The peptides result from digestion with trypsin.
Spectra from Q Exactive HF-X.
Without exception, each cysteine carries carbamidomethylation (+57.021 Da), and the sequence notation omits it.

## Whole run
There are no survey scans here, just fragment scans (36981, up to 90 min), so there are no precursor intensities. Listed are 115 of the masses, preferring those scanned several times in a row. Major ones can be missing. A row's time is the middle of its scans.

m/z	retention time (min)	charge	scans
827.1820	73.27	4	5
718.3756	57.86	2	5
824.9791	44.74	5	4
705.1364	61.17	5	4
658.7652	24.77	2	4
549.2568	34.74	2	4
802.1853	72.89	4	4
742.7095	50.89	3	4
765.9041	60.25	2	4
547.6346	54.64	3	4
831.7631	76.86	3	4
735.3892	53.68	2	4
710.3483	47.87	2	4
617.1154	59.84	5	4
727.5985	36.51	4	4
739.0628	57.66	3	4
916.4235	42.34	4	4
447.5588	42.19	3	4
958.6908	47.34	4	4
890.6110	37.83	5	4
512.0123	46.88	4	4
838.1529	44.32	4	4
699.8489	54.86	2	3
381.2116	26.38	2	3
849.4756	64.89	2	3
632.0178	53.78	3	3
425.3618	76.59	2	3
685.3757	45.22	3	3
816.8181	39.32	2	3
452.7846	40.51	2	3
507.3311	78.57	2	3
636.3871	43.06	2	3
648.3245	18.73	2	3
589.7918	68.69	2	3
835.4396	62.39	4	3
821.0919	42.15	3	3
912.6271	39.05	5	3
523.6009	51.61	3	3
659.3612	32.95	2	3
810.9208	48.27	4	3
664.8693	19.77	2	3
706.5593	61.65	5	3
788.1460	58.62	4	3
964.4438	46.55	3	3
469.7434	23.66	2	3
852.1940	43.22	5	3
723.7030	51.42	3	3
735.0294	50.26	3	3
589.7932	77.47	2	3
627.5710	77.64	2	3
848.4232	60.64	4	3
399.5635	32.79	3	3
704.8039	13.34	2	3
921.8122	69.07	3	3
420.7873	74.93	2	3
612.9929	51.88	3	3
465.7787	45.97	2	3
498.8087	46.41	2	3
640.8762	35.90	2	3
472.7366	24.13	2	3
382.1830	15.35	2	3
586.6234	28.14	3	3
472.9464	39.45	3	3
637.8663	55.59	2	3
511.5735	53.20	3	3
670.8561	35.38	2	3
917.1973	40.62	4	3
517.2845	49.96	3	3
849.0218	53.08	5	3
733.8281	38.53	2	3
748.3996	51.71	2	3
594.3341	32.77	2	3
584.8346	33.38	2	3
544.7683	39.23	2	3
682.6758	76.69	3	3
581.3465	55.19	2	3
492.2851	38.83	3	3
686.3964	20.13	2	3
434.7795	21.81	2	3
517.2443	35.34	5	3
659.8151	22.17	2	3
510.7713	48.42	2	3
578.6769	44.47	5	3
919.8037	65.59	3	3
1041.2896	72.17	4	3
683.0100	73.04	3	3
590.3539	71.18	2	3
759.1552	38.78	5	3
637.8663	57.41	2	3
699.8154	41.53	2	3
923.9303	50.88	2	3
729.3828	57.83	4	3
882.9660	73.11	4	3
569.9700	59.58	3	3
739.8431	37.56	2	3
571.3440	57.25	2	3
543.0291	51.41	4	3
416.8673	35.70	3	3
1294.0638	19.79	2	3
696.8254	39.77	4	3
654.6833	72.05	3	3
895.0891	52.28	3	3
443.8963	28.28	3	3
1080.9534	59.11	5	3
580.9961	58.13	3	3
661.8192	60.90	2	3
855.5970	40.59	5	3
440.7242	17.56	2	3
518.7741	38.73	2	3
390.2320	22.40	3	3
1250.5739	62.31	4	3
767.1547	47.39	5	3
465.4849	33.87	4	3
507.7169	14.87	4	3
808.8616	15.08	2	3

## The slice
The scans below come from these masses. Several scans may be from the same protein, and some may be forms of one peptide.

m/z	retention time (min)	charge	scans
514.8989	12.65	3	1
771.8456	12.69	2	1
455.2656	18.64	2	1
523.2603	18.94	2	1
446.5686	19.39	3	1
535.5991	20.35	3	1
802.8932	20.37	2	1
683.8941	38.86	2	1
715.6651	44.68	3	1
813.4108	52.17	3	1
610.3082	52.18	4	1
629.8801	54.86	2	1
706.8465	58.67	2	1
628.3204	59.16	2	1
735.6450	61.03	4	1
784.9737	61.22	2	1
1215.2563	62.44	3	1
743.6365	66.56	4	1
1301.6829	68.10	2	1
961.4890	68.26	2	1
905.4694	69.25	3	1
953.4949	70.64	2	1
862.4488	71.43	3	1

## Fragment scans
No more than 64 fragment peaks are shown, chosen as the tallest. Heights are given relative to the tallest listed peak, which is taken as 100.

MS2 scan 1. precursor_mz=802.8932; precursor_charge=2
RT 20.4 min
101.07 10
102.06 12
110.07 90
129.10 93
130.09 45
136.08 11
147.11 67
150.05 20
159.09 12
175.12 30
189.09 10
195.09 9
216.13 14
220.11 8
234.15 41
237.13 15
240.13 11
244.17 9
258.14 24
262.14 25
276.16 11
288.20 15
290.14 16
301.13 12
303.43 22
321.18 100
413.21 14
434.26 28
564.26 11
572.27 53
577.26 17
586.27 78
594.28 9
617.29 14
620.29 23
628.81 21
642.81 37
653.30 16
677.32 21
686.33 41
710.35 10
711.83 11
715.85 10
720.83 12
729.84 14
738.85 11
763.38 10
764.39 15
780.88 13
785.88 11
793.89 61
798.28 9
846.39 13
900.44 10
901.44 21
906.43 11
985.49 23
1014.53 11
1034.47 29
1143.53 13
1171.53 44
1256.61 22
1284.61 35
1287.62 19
First choice: WNYRPESTHLSSK
Chance of being right: 99%
Next best: none close
Explained peaks: 147.11: y1 | 234.15: y2 | 321.18: y3 | 434.26: y4 | 985.49: y9 | 301.13: b2 | 620.29: b4 | 846.39: b6 | 1034.47: b8 | 1171.53: b9 | 586.27: b9^2 | 1284.61: b10 | 642.81: b10^2 | 686.33: b11^2 | 729.84: b12^2 | 129.10: y1-H2O | 130.09: y1-NH3 | 216.13: y2-H2O | 577.26: b9-H2O^2 | 677.32: b11-H2O^2 | 720.83: b12-H2O^2 | 1143.53: a9 | 1256.61: a10 | 793.89: prec-H2O^2 | 189.09: int ST | 102.06: imm(E) | 110.07: imm(H) | 136.08: imm(Y) | 159.09: imm(W)

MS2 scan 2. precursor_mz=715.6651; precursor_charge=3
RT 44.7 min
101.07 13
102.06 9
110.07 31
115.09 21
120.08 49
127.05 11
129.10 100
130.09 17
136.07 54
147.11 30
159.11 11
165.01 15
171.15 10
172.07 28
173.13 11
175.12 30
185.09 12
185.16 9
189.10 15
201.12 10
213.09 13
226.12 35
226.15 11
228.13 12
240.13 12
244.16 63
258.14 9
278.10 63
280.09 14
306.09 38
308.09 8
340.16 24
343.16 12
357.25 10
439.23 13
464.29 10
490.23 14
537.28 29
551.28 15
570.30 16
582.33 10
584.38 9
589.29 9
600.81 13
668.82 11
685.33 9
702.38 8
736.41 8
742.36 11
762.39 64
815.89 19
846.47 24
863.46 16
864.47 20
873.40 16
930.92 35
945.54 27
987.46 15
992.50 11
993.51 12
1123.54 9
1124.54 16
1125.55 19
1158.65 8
First choice: GNLDDFFHRDKDDFFTR
Chance of being right: 99%
Next best: none close
Explained peaks: 175.12: y1 | 570.30: y4 | 685.33: y5 | 668.82: y10^2 | 742.36: y11^2 | 815.89: y12^2 | 873.40: y13^2 | 930.92: y14^2 | 987.46: y15^2 | 172.07: b2 | 343.16: int NLD | 110.07: imm(H) | 120.08: imm(F)
Probably mixed in: VVNHSPQPQNVVFDVQIPK (3+, m/z 715.72): 147.11: y1 | 244.16: y2 | 357.25: y3 | 537.28: b5 | 584.38: y5 | 762.39: b7 | 846.47: y7 | 945.54: y8 | 1158.65: y10

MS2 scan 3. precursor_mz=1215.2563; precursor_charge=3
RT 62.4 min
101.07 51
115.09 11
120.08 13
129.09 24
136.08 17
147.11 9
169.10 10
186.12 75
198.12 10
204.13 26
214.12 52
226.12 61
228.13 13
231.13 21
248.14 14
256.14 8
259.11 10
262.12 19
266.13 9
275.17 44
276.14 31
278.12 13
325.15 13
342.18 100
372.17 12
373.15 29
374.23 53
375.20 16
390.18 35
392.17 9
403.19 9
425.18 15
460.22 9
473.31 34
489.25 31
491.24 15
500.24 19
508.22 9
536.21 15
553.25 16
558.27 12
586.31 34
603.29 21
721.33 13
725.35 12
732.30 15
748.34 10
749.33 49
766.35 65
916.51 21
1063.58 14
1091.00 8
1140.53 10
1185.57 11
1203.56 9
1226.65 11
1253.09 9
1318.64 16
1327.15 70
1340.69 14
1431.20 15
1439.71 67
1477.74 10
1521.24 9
First choice: NVQFNYPQPSVTDVTQNSFHNYFGGSEIVVAGK
Chance of being right: 99%
Next best: none close
Explained peaks: 147.11: y1 | 275.17: y3 | 473.31: y5 | 916.51: y10 | 1063.58: y11 | 1226.65: y12 | 1340.69: y13 | 1477.74: y14 | 1185.57: y22^2 | 1327.15: y25^2 | 1439.71: y27^2 | 1521.24: y28^2 | 214.12: b2 | 342.18: b3 | 489.25: b4 | 603.29: b5 | 766.35: b6 | 1318.64: y25-NH3^2 | 1431.20: y27-NH3^2 | 325.15: b3-NH3 | 748.34: b6-H2O | 749.33: b6-NH3 | 186.12: a2 | 198.12: int PQ-CO | 226.12: int PQ | 228.13: int VQ | 262.12: int FN | 372.17: int SFH | 390.18: int QFN | 425.18: int FNY | 500.24: int PSVTD | 553.25: int QFNY | 101.07: imm(Q) | 120.08: imm(F) | 136.08: imm(Y)

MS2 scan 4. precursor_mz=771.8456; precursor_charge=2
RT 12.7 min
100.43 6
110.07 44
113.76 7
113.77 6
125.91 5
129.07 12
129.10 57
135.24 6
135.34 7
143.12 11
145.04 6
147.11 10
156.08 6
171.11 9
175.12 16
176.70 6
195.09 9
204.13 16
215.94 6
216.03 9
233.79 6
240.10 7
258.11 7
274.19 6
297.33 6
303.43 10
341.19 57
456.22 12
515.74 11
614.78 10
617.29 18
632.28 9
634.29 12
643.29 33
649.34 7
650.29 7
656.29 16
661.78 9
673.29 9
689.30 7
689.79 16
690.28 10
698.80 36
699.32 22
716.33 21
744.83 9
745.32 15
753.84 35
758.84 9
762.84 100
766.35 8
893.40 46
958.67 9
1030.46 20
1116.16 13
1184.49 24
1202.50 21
First choice: EQGPTHGHGWDHGK
Chance of being right: 99%
Next best: none close
Explained peaks: 147.11: y1 | 204.13: y2 | 341.19: y3 | 456.22: y4 | 699.32: y6 | 893.40: y8 | 1030.46: y9 | 515.74: y9^2 | 614.78: y11^2 | 643.29: y12^2 | 258.11: b2 | 650.29: b6 | 1202.50: b11 | 129.10: y1-H2O | 634.29: y12-H2O^2 | 240.10: b2-H2O | 632.28: b6-H2O | 689.30: b7-H2O | 690.28: b7-NH3 | 1184.49: b11-H2O | 661.78: b12-NH3^2 | 689.79: b13-H2O^2 | 762.84: prec-H2O^2 | 195.09: int HG | 110.07: imm(H)

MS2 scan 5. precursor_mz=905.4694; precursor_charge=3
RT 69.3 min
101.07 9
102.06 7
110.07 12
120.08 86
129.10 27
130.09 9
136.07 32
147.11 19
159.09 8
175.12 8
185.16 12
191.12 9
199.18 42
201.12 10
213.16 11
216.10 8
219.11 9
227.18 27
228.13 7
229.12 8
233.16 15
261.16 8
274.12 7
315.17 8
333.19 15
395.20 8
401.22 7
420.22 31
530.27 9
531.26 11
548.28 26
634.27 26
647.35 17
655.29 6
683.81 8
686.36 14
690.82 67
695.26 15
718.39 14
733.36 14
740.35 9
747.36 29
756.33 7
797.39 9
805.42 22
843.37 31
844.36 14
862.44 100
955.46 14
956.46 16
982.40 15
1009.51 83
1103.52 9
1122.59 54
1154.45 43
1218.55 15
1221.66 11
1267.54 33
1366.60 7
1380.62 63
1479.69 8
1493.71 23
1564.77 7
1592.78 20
First choice: ILGDMRPGDYFDLVLFGSAVQSWK
Chance of being right: 90%
Next best: none close
Explained peaks: 147.11: y1 | 333.19: y2 | 420.22: y3 | 548.28: y4 | 647.35: y5 | 718.39: y6 | 805.42: y7 | 862.44: y8 | 1009.51: y9 | 1122.59: y10 | 1221.66: y11 | 227.18: b2 | 530.27: b5 | 686.36: b6 | 955.46: b9 | 1380.62: b12 | 690.82: b12^2 | 1493.71: b13 | 747.36: b13^2 | 1592.78: b14 | 129.10: y1-H2O | 130.09: y1-NH3 | 531.26: y4-NH3 | 199.18: a2 | 1564.77: a14 | 185.16: int LV-CO | 201.12: int DL-CO | 213.16: int LV | 216.10: int QS | 228.13: int VQ | 229.12: int DL | 233.16: int LF-CO | 261.16: int LF | 274.12: int SW | 315.17: int VQS | 695.26: int PGDYFD | 101.07: imm(Q) | 120.08: imm(F) | 136.07: imm(Y) | 159.09: imm(W) | 956.46: b9 iso1

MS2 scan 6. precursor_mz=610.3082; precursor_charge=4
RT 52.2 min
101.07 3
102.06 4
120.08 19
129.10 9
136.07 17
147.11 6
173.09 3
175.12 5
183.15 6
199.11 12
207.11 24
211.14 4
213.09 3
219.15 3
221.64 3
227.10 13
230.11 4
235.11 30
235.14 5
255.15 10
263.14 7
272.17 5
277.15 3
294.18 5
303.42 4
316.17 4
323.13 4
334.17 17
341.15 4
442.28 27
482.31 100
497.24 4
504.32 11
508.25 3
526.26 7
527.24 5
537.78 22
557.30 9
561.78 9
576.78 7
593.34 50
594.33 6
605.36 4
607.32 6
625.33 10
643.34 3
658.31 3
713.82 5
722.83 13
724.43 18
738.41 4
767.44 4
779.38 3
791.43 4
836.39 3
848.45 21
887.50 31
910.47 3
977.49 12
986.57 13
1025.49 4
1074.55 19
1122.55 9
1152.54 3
First choice: EGALHREEMVYELNPLDPLGR
Chance of being right: 99%
Next best: none close
Explained peaks: 175.12: y1 | 442.28: y4 | 221.64: y4^2 | 557.30: y5 | 767.44: y7 | 508.25: b5 | 527.24: b9^2 | 1152.54: b10 | 576.78: b10^2 | 658.31: b11^2 | 722.83: b12^2 | 779.38: b13^2 | 836.39: b14^2 | 713.82: b12-H2O^2 | 102.06: a1 | 230.11: a3 | 136.07: imm(Y)

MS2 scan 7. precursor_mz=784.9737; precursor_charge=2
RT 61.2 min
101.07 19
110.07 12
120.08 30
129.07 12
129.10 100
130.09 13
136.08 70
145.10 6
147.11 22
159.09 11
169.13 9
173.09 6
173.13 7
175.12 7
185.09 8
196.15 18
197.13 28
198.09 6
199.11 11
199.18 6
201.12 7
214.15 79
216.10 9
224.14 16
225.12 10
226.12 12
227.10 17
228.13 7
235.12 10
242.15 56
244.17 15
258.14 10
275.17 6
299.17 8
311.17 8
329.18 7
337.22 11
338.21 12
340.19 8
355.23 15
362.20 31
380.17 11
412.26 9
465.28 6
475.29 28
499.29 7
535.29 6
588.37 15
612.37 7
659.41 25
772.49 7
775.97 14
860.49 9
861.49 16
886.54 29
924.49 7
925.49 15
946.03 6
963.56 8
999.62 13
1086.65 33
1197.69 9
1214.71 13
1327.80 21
First choice: QILQSINIAILSQK
Chance of being right: 99%
Next best: none close
Explained peaks: 147.11: y1 | 275.17: y2 | 362.20: y3 | 475.29: y4 | 588.37: y5 | 659.41: y6 | 772.49: y7 | 886.54: y8 | 999.62: y9 | 1086.65: y10 | 1214.71: y11 | 1327.80: y12 | 242.15: b2 | 355.23: b3 | 129.10: y1-H2O | 130.09: y1-NH3 | 258.14: y2-NH3 | 1197.69: y11-NH3 | 224.14: b2-H2O | 225.12: b2-NH3 | 337.22: b3-H2O | 338.21: b3-NH3 | 465.28: b4-H2O | 963.56: b9-H2O | 101.07: a1 | 214.15: a2 | 775.97: prec-H2O^2 | 173.13: int SI-CO | 198.09: int QS-H2O | 201.12: int SI | 216.10: int QS | 228.13: int IN | 299.17: int NIA | 311.17: int LQS-H2O | 329.18: int LQS | 412.26: int INIA

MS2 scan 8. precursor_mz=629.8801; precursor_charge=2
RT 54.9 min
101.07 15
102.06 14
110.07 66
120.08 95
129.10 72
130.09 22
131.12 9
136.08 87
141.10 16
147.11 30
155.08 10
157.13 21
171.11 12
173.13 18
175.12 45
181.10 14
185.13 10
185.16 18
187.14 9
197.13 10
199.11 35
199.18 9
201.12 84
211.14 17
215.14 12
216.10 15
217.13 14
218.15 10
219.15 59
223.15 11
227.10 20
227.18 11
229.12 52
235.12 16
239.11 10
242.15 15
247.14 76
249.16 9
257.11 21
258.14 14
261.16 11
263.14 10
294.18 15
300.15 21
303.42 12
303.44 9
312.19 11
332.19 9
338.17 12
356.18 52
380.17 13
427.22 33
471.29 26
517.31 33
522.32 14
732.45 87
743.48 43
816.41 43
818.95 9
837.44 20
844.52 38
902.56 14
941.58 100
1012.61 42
First choice: VFAPTLLTVAAR
Chance of being right: 99%
Next best: none close
Explained peaks: 175.12: y1 | 517.31: y5 | 743.48: y7 | 844.52: y8 | 941.58: y9 | 471.29: y9^2 | 1012.61: y10 | 247.14: b2 | 219.15: a2 | 242.15: int VAA | 294.18: int PTL-H2O | 312.19: int PTL | 120.08: imm(F)

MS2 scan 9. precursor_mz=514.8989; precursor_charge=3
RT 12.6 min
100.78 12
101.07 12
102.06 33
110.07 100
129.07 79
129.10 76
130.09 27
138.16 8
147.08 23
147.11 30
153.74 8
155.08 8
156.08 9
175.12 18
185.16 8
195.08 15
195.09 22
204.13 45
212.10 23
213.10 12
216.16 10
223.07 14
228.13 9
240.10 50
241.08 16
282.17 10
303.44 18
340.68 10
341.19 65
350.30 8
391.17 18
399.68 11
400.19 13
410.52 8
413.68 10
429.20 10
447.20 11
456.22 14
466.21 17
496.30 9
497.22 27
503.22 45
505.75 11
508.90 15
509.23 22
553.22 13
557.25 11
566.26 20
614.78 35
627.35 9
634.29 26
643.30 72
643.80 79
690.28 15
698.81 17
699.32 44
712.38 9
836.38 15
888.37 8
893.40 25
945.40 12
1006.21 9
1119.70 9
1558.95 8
The same neutral mass as scan 4, at another charge and at about the same time. Recurring here: scan 4's y1, y2, y3, y4, y6, y8, y11^2 and y12^2.
First choice: EQGPTHGHGWDHGK
Chance of being right: 98%
Next best: none close
Explained peaks: 147.11: y1 | 204.13: y2 | 341.19: y3 | 456.22: y4 | 699.32: y6 | 836.38: y7 | 893.40: y8 | 447.20: y8^2 | 566.26: y10^2 | 614.78: y11^2 | 643.30: y12^2 | 429.20: y12^3 | 129.10: y1-H2O | 130.09: y1-NH3 | 557.25: y10-H2O^2 | 634.29: y12-H2O^2 | 698.81: y13-NH3^2 | 240.10: b2-H2O | 241.08: b2-NH3 | 690.28: b7-NH3 | 413.68: b8-H2O^2 | 102.06: a1 | 508.90: prec-H2O^3 | 509.23: prec-NH3^3 | 155.08: int GP | 195.09: int HG | 101.07: imm(Q) | 110.07: imm(H) | 643.80: y12^2 iso1

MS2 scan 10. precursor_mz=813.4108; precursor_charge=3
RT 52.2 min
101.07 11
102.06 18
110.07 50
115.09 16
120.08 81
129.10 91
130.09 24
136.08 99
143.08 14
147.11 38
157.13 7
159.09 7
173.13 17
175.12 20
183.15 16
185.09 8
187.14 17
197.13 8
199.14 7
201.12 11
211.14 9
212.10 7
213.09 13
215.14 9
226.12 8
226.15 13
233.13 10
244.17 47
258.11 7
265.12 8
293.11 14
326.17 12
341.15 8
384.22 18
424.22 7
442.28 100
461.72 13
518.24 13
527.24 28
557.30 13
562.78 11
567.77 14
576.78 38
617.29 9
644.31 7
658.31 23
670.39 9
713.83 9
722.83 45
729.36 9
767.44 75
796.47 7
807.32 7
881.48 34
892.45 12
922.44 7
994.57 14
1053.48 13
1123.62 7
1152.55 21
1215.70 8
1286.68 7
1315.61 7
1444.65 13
The same neutral mass as scan 6, at another charge and at about the same time. Shared peaks include scan 6's b10, b10^2, b11^2, b12^2, y1, y4, y5 and y7.
First choice: EGALHREEMVYELNPLDPLGR
Chance of being right: 99%
Next best: none close
Explained peaks: 175.12: y1 | 442.28: y4 | 557.30: y5 | 670.39: y6 | 767.44: y7 | 384.22: y7^2 | 881.48: y8 | 994.57: y9 | 1123.62: y10 | 1286.68: y11 | 258.11: b3 | 922.44: b8 | 461.72: b8^2 | 1053.48: b9 | 527.24: b9^2 | 1152.55: b10 | 576.78: b10^2 | 1315.61: b11 | 658.31: b11^2 | 1444.65: b12 | 722.83: b12^2 | 518.24: b9-H2O^2 | 567.77: b10-H2O^2 | 713.83: b12-H2O^2 | 102.06: a1 | 183.15: int PL-CO | 185.09: int DP-CO | 211.14: int PL | 212.10: int NP | 213.09: int DP | 265.12: int YE-CO | 293.11: int YE | 326.17: int PLD | 110.07: imm(H) | 136.08: imm(Y)

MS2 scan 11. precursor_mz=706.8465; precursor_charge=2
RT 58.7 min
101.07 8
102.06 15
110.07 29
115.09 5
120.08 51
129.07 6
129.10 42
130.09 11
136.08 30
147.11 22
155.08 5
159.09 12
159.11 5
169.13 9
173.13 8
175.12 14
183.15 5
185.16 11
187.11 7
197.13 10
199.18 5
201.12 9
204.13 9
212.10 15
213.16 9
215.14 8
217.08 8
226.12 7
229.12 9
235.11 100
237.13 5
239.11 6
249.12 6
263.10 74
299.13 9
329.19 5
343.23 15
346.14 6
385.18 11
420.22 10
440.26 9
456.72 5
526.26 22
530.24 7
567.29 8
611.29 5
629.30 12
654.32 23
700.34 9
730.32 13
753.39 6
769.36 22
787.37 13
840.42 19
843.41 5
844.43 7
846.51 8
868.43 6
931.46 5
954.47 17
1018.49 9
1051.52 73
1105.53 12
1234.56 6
First choice: DFVPNSVSFSWK
Chance of being right: 99%
Next best: none close
Explained peaks: 147.11: y1 | 420.22: y3 | 567.29: y4 | 654.32: y5 | 753.39: y6 | 840.42: y7 | 954.47: y8 | 1051.52: y9 | 526.26: y9^2 | 263.10: b2 | 129.10: y1-H2O | 130.09: y1-NH3 | 235.11: a2 | 159.11: int SV-CO | 169.13: int VP-CO | 187.11: int SV | 197.13: int VP | 212.10: int PN | 299.13: int PNS | 120.08: imm(F) | 159.09: imm(W)
Probably mixed in: HTFSGVASVESSSGEAFHVGK (3+, m/z 707.34): 204.13: y2 | 239.11: b2 | 440.26: y4 | 530.24: b5 | 629.30: b6 | 700.34: b7 | 787.37: b8 | 844.43: y8 | 931.46: y9 | 1018.49: y10 | 1105.53: y11 | 1234.56: y12

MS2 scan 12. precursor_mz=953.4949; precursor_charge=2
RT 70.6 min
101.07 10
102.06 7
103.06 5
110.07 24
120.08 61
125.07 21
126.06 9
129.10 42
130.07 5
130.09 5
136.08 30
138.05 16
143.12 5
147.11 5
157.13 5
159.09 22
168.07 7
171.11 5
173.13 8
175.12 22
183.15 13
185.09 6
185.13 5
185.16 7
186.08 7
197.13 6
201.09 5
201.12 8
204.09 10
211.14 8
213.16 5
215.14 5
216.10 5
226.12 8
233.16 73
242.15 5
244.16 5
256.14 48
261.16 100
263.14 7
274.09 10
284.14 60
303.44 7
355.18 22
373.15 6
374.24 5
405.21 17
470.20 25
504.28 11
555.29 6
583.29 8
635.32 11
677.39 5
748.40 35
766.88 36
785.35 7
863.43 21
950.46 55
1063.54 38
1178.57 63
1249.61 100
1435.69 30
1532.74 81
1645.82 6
First choice: IFLPWADLSDLMVTER
Chance of being right: 99%
Next best: none close
Explained peaks: 175.12: y1 | 405.21: y3 | 504.28: y4 | 635.32: y5 | 748.40: y6 | 863.43: y7 | 950.46: y8 | 1063.54: y9 | 1178.57: y10 | 1249.61: y11 | 1435.69: y12 | 1532.74: y13 | 766.88: y13^2 | 1645.82: y14 | 261.16: b2 | 374.24: b3 | 233.16: a2 | 173.13: int LS-CO | 183.15: int LP-CO | 201.12: int LS | 211.14: int LP | 256.14: int PW-CO | 284.14: int PW | 355.18: int PWA | 373.15: int WAD | 470.20: int PWAD | 583.29: int PWADL | 102.06: imm(E) | 120.08: imm(F) | 159.09: imm(W)

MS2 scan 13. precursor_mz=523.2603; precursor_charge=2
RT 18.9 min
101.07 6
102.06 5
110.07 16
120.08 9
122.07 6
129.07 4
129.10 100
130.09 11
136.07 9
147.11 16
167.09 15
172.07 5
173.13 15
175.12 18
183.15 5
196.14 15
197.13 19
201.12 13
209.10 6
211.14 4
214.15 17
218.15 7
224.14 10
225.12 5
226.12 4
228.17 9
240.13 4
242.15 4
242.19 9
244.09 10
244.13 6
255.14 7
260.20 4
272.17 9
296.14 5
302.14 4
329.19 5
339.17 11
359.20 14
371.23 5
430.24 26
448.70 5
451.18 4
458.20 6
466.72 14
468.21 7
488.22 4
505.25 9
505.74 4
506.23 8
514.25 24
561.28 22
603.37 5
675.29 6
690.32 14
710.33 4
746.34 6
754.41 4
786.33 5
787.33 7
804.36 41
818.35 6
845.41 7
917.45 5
First choice: QLNEMASPR
Chance of being right: 99%
Next best: none close
Explained peaks: 175.12: y1 | 272.17: y2 | 359.20: y3 | 430.24: y4 | 561.28: y5 | 690.32: y6 | 804.36: y7 | 917.45: y8 | 242.15: b2 | 255.14: y2-NH3 | 224.14: b2-H2O | 225.12: b2-NH3 | 339.17: b3-NH3 | 468.21: b4-NH3 | 101.07: a1 | 214.15: a2 | 514.25: prec-H2O^2 | 102.06: imm(E)

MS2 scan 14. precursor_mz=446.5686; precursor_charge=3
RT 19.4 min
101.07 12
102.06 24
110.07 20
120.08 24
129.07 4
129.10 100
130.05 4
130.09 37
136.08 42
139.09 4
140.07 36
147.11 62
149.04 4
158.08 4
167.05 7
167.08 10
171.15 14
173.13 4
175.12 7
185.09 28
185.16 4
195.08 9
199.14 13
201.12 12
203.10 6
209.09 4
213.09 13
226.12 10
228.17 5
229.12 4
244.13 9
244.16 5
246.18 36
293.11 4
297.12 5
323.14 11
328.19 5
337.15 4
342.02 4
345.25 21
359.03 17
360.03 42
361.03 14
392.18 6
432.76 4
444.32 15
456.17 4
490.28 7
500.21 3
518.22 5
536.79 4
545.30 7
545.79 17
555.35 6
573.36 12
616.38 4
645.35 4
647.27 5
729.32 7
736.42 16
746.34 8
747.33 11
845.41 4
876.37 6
First choice: ETQDKYEVVVK
Chance of being right: 99%
Next best: none close
Explained peaks: 147.11: y1 | 246.18: y2 | 345.25: y3 | 173.13: y3^2 | 444.32: y4 | 573.36: y5 | 736.42: y6 | 432.76: y7^2 | 490.28: y8^2 | 129.10: y1-H2O | 130.09: y1-NH3 | 228.17: y2-H2O | 555.35: y5-H2O | 545.30: y9-H2O^2 | 545.79: y9-NH3^2 | 213.09: b2-H2O | 456.17: b4-H2O | 747.33: b6-H2O | 876.37: b7-H2O | 102.06: a1 | 203.10: a2 | 171.15: int VV-CO | 199.14: int VV | 201.12: int EV-CO | 229.12: int EV | 244.13: int DK | 293.11: int YE | 328.19: int EVV | 392.18: int YEV | 101.07: imm(Q) | 136.08: imm(Y)

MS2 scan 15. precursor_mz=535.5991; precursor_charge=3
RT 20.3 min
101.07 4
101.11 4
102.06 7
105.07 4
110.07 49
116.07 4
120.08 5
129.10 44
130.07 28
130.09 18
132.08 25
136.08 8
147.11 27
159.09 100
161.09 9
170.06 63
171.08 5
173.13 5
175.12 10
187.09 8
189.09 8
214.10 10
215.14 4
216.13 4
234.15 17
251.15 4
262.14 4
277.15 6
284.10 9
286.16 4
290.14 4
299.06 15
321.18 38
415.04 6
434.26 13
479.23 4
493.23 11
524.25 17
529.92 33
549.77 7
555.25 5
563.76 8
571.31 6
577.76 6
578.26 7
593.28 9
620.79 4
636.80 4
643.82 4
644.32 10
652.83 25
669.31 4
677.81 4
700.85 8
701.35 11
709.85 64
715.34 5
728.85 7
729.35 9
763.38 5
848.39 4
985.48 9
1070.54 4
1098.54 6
Same neutral mass as scan 1, at another charge and at about the same time. The peaks in common include scan 1's y1, y2, y3 and y4.
First choice: WNYRPESTHLSSK
Chance of being right: 99%
Next best: none close
Explained peaks: 147.11: y1 | 234.15: y2 | 321.18: y3 | 161.09: y3^2 | 434.26: y4 | 286.16: y5^2 | 571.31: y10^2 | 652.83: y11^2 | 709.85: y12^2 | 129.10: y1-H2O | 130.09: y1-NH3 | 216.13: y2-H2O | 277.15: y5-H2O^2 | 643.82: y11-H2O^2 | 644.32: y11-NH3^2 | 700.85: y12-H2O^2 | 701.35: y12-NH3^2 | 284.10: b2-NH3 | 577.76: b9-NH3^2 | 677.81: b11-NH3^2 | 529.92: prec-NH3^3 | 171.08: int ST-H2O | 189.09: int ST | 251.15: int HL | 101.11: imm(K) | 102.06: imm(E) | 110.07: imm(H) | 136.08: imm(Y) | 159.09: imm(W) | 578.26: b9-NH3^2 iso1

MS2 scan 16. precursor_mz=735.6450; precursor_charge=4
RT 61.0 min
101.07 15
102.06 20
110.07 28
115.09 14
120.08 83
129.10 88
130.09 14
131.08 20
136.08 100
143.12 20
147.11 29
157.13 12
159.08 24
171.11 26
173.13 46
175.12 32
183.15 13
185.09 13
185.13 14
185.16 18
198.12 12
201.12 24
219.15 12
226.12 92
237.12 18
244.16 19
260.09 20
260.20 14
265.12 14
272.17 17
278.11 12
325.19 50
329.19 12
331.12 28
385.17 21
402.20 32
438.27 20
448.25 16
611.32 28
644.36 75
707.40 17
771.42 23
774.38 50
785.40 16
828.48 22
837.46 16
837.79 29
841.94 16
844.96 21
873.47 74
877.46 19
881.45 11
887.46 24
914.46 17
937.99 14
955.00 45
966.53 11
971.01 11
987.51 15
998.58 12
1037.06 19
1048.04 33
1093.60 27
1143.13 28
First choice: ASDGVPQVIVVLTHGHSEDGLALPSAELK
Chance of being right: 99%
Next best: none close
Explained peaks: 147.11: y1 | 260.20: y2 | 644.36: y6 | 828.48: y8 | 998.58: y10 | 881.45: y17^2 | 937.99: y18^2 | 987.51: y19^2 | 1037.06: y20^2 | 1093.60: y21^2 | 1143.13: y22^2 | 837.46: y24^3 | 159.08: b2 | 331.12: b4 | 966.53: b10 | 129.10: y1-H2O | 130.09: y1-NH3 | 1048.04: b21-NH3^2 | 131.08: a2 | 260.09: int SDG | 325.19: int VPQ | 385.17: int PSAE | 438.27: int PQVI | 101.07: imm(Q) | 102.06: imm(E) | 110.07: imm(H) | 837.79: y24^3 iso1

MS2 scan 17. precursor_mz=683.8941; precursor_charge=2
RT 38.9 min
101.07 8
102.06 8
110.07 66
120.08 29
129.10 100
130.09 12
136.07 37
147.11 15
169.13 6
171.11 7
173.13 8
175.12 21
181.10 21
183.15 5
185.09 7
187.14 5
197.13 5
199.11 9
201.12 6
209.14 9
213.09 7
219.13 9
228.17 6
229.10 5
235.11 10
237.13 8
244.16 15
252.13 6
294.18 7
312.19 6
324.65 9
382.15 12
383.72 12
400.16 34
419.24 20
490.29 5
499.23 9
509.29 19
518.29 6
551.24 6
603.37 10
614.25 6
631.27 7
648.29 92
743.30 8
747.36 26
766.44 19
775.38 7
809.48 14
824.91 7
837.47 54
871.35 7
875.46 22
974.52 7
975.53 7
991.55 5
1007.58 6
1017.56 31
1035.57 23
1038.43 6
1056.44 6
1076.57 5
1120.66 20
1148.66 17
First choice: RHPVLYAPTILS
Chance of being right: 99%
Next best: none close
Explained peaks: 219.13: y2 | 490.29: b4 | 603.37: b5 | 766.44: b6 | 383.72: b6^2 | 837.47: b7 | 419.24: b7^2 | 1035.57: b9 | 518.29: b9^2 | 1148.66: b10 | 201.12: y2-H2O | 1017.56: b9-H2O | 509.29: b9-H2O^2 | 809.48: a7 | 1007.58: a9 | 1120.66: a10 | 294.18: int PTI-H2O | 312.19: int PTI | 110.07: imm(H) | 136.07: imm(Y)

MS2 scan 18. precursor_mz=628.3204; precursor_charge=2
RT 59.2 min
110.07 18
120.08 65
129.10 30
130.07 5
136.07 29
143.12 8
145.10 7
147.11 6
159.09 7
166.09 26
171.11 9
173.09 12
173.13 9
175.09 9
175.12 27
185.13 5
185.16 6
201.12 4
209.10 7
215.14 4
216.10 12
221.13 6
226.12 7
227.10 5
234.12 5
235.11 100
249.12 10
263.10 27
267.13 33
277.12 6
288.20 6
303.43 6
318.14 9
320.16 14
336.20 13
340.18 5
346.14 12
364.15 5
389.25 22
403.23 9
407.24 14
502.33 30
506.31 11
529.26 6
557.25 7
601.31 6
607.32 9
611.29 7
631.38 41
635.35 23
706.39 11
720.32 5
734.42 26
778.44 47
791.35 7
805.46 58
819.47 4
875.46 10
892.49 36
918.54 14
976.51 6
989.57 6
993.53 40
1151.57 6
First choice: DFTNFEITIR
Chance of being right: 99%
Next best: none close
Explained peaks: 175.12: y1 | 288.20: y2 | 389.25: y3 | 502.33: y4 | 631.38: y5 | 778.44: y6 | 892.49: y7 | 993.53: y8 | 263.10: b2 | 364.15: b3 | 875.46: y7-NH3 | 976.51: y8-NH3 | 346.14: b3-H2O | 235.11: a2 | 215.14: int IT | 216.10: int TN | 221.13: int FT-CO | 249.12: int FT | 277.12: int FE | 120.08: imm(F)

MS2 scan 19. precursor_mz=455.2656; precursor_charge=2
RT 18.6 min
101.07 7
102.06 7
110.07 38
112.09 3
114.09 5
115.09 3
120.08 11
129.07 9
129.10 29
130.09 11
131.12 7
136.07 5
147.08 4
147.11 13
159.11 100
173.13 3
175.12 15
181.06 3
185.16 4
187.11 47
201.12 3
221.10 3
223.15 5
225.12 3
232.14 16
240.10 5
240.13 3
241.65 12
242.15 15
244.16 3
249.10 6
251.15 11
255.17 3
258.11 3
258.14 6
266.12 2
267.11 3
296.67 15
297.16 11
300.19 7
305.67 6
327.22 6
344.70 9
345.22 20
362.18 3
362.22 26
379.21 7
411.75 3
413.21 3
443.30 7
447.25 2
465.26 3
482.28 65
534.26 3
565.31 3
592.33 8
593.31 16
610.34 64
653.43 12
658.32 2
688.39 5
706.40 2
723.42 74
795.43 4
First choice: SVIQHLGR
Chance of being right: 99%
Next best: none close
Explained peaks: 175.12: y1 | 232.14: y2 | 345.22: y3 | 482.28: y4 | 241.65: y4^2 | 610.34: y5 | 305.67: y5^2 | 723.42: y6 | 362.22: y6^2 | 411.75: y7^2 | 187.11: b2 | 300.19: b3 | 565.31: b5 | 465.26: y4-NH3 | 593.31: y5-NH3 | 297.16: y5-NH3^2 | 706.40: y6-NH3 | 159.11: a2 | 223.15: int HL-CO | 242.15: int IQ | 251.15: int HL | 266.12: int QH | 379.21: int IQH | 101.07: imm(Q) | 110.07: imm(H) | 112.09: imm(R-NH3)

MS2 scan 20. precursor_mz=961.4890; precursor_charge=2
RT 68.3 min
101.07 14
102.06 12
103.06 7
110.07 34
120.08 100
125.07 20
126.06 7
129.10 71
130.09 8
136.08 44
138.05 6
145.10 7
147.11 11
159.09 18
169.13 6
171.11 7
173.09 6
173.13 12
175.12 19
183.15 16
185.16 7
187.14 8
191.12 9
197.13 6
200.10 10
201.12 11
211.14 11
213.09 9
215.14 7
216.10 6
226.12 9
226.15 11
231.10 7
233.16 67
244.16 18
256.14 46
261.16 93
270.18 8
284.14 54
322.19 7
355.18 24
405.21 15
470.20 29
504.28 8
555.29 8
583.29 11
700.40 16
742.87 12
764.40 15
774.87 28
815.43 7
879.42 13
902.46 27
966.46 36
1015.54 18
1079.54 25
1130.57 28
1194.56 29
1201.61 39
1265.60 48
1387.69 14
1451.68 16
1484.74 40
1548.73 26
Against scan 12, this peptide measures about 15.99 Da heavier. Recurring here: that scan's b2, y1, y3 and y4. Moved by the same mass: scan 12's y6 to 764.40, y7 to 879.42, y8 to 966.46, y9 to 1079.54, y10 to 1194.56.
First choice: IFLPWADLSDLM(ox)VTER
Chance of being right: 99%
Next best: none close
Explained peaks: 175.12: y1 | 405.21: y3 | 504.28: y4 | 764.40: y6 | 879.42: y7 | 966.46: y8 | 1079.54: y9 | 1194.56: y10 | 1265.60: y11 | 1451.68: y12 | 1548.73: y13 | 774.87: y13^2 | 261.16: b2 | 700.40: y6-CH4SO | 815.43: y7-CH4SO | 902.46: y8-CH4SO | 1015.54: y9-CH4SO | 1130.57: y10-CH4SO | 1201.61: y11-CH4SO | 1387.69: y12-CH4SO | 1484.74: y13-CH4SO | 742.87: y13-CH4SO^2 | 233.16: a2 | 173.13: int LS-CO | 183.15: int LP-CO | 201.12: int LS | 211.14: int LP | 213.09: int TE-H2O | 231.10: int TE | 256.14: int PW-CO | 284.14: int PW | 355.18: int PWA | 470.20: int PWAD | 583.29: int PWADL | 102.06: imm(E) | 120.08: imm(F) | 159.09: imm(W)

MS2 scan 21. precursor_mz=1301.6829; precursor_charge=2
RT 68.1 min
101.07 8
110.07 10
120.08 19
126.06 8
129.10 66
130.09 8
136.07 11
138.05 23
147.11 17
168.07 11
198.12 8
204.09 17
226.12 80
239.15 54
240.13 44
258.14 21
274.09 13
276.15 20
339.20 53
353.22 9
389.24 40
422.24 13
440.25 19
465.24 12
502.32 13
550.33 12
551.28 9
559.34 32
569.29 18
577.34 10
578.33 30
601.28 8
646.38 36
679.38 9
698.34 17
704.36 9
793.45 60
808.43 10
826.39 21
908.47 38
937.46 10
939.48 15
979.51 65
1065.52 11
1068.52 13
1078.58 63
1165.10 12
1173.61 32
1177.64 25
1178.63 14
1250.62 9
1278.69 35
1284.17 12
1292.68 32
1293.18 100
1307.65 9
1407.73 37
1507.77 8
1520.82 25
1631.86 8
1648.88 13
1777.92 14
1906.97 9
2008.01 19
First choice: QKPQITEEQLETVVADFSGLLEK
Chance of being right: 99%
Next best: none close
Explained peaks: 147.11: y1 | 276.15: y2 | 389.24: y3 | 502.32: y4 | 559.34: y5 | 646.38: y6 | 793.45: y7 | 908.47: y8 | 979.51: y9 | 1078.58: y10 | 1177.64: y11 | 1278.69: y12 | 1407.73: y13 | 1520.82: y14 | 1648.88: y15 | 1777.92: y16 | 1906.97: y17 | 2008.01: y18 | 1173.61: y21^2 | 129.10: y1-H2O | 130.09: y1-NH3 | 258.14: y2-H2O | 1631.86: y15-NH3 | 1165.10: y21-NH3^2 | 239.15: b2-H2O | 240.13: b2-NH3 | 465.24: b4-NH3 | 577.34: b5-H2O | 578.33: b5-NH3 | 679.38: b6-NH3 | 937.46: b8-NH3 | 1065.52: b9-NH3 | 1307.65: b11-NH3 | 1507.77: b13-NH3 | 101.07: a1 | 1292.68: prec-H2O^2 | 1293.18: prec-NH3^2 | 198.12: int PQ-CO | 226.12: int PQ | 339.20: int PQI | 440.25: int PQIT | 569.29: int PQITE | 698.34: int PQITEE | 120.08: imm(F)

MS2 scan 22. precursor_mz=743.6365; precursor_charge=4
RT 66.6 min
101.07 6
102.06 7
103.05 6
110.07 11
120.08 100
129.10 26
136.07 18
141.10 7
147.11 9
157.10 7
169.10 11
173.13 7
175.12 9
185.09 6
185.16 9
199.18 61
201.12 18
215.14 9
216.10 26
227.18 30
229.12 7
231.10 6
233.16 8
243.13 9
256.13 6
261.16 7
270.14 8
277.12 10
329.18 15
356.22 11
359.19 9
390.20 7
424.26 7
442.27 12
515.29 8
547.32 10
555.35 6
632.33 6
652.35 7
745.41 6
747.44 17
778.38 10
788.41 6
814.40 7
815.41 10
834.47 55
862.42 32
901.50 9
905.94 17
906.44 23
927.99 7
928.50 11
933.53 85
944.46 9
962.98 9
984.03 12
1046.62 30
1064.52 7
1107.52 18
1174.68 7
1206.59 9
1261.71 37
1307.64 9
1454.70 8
First choice: IIELFEVGFLSPATFTVYEYHRPDK
Chance of being right: 99%
Next best: none close
Explained peaks: 147.11: y1 | 359.19: y3 | 515.29: y4 | 652.35: y5 | 815.41: y6 | 944.46: y7 | 1107.52: y8 | 1206.59: y9 | 1307.64: y10 | 1454.70: y11 | 778.38: y12^2 | 862.42: y14^2 | 905.94: y15^2 | 1064.52: y18^2 | 227.18: b2 | 356.22: b3 | 745.41: b6 | 901.50: b8 | 129.10: y1-H2O | 199.18: a2 | 141.10: int PA-CO | 157.10: int VG | 169.10: int PA | 173.13: int LS-CO | 185.09: int SP | 201.12: int LS | 215.14: int IE-CO | 229.12: int EV | 233.16: int LF-CO | 243.13: int IE | 256.13: int SPA | 261.16: int LF | 270.14: int PAT | 277.12: int FE | 390.20: int ELF | 102.06: imm(E) | 110.07: imm(H) | 120.08: imm(F) | 136.07: imm(Y) | 906.44: y15^2 iso1
Probably mixed in: LISQIVSSITASLR (2+, m/z 744.45): 175.12: y1 | 442.27: b4 | 547.32: y5 | 555.35: b5 | 747.44: y7 | 834.47: y8 | 933.53: y9 | 1046.62: y10 | 1174.68: y11 | 1261.71: y12

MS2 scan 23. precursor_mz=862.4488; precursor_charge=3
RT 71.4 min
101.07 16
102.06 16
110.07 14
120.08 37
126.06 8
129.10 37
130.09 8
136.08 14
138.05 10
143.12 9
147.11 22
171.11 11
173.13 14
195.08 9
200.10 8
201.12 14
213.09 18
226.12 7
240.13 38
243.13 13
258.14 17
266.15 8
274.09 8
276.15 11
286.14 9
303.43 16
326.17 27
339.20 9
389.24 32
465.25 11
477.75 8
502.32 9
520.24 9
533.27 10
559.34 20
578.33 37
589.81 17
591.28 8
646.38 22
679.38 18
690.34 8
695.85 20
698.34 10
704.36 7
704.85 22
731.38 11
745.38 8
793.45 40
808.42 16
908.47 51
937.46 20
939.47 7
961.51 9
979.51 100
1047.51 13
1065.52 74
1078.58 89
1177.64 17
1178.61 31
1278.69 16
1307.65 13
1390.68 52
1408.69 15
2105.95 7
Compared with scan 21, this peptide measures about 17.03 Da lighter. Shared peaks include scan 21's y5, y6, y7, y8, y9, y10, y11 and y12.
First choice: (pyro)-QKPQITEEQLETVVADFSGLLEK
Chance of being right: 99%
Next best: none close
Explained peaks: 147.11: y1 | 276.15: y2 | 389.24: y3 | 502.32: y4 | 559.34: y5 | 646.38: y6 | 793.45: y7 | 908.47: y8 | 979.51: y9 | 1078.58: y10 | 1177.64: y11 | 1278.69: y12 | 240.13: b2 | 465.25: b4 | 578.33: b5 | 679.38: b6 | 808.42: b7 | 937.46: b8 | 1065.52: b9 | 533.27: b9^2 | 1178.61: b10 | 589.81: b10^2 | 1307.65: b11 | 1408.69: b12 | 704.85: b12^2 | 129.10: y1-H2O | 130.09: y1-NH3 | 258.14: y2-H2O | 961.51: y9-H2O | 1047.51: b9-H2O | 1390.68: b12-H2O | 695.85: b12-H2O^2 | 745.38: b13-H2O^2 | 143.12: int VA-CO | 171.11: int VA | 173.13: int TV-CO | 201.12: int TV | 226.12: int PQ | 243.13: int LE | 286.14: int VAD | 339.20: int PQI | 698.34: int PQITEE | 101.07: imm(Q) | 102.06: imm(E) | 120.08: imm(F)

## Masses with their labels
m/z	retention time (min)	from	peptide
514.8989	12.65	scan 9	EQGPTHGHGWDHGK
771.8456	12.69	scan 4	EQGPTHGHGWDHGK
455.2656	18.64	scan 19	SVIQHLGR
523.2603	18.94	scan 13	QLNEMASPR
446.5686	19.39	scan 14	ETQDKYEVVVK
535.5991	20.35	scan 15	WNYRPESTHLSSK
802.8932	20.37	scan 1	WNYRPESTHLSSK
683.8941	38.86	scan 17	RHPVLYAPTILS
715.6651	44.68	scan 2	GNLDDFFHRDKDDFFTR
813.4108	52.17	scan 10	EGALHREEMVYELNPLDPLGR
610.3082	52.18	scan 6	EGALHREEMVYELNPLDPLGR
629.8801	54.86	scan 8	VFAPTLLTVAAR
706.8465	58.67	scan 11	DFVPNSVSFSWK
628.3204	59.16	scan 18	DFTNFEITIR
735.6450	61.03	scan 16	ASDGVPQVIVVLTHGHSEDGLALPSAELK
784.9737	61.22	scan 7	QILQSINIAILSQK
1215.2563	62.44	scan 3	NVQFNYPQPSVTDVTQNSFHNYFGGSEIVVAGK
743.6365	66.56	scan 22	IIELFEVGFLSPATFTVYEYHRPDK
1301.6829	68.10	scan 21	QKPQITEEQLETVVADFSGLLEK
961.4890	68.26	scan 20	IFLPWADLSDLM(ox)VTER
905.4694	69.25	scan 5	ILGDMRPGDYFDLVLFGSAVQSWK
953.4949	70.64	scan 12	IFLPWADLSDLMVTER
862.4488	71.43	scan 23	(pyro)-QKPQITEEQLETVVADFSGLLEK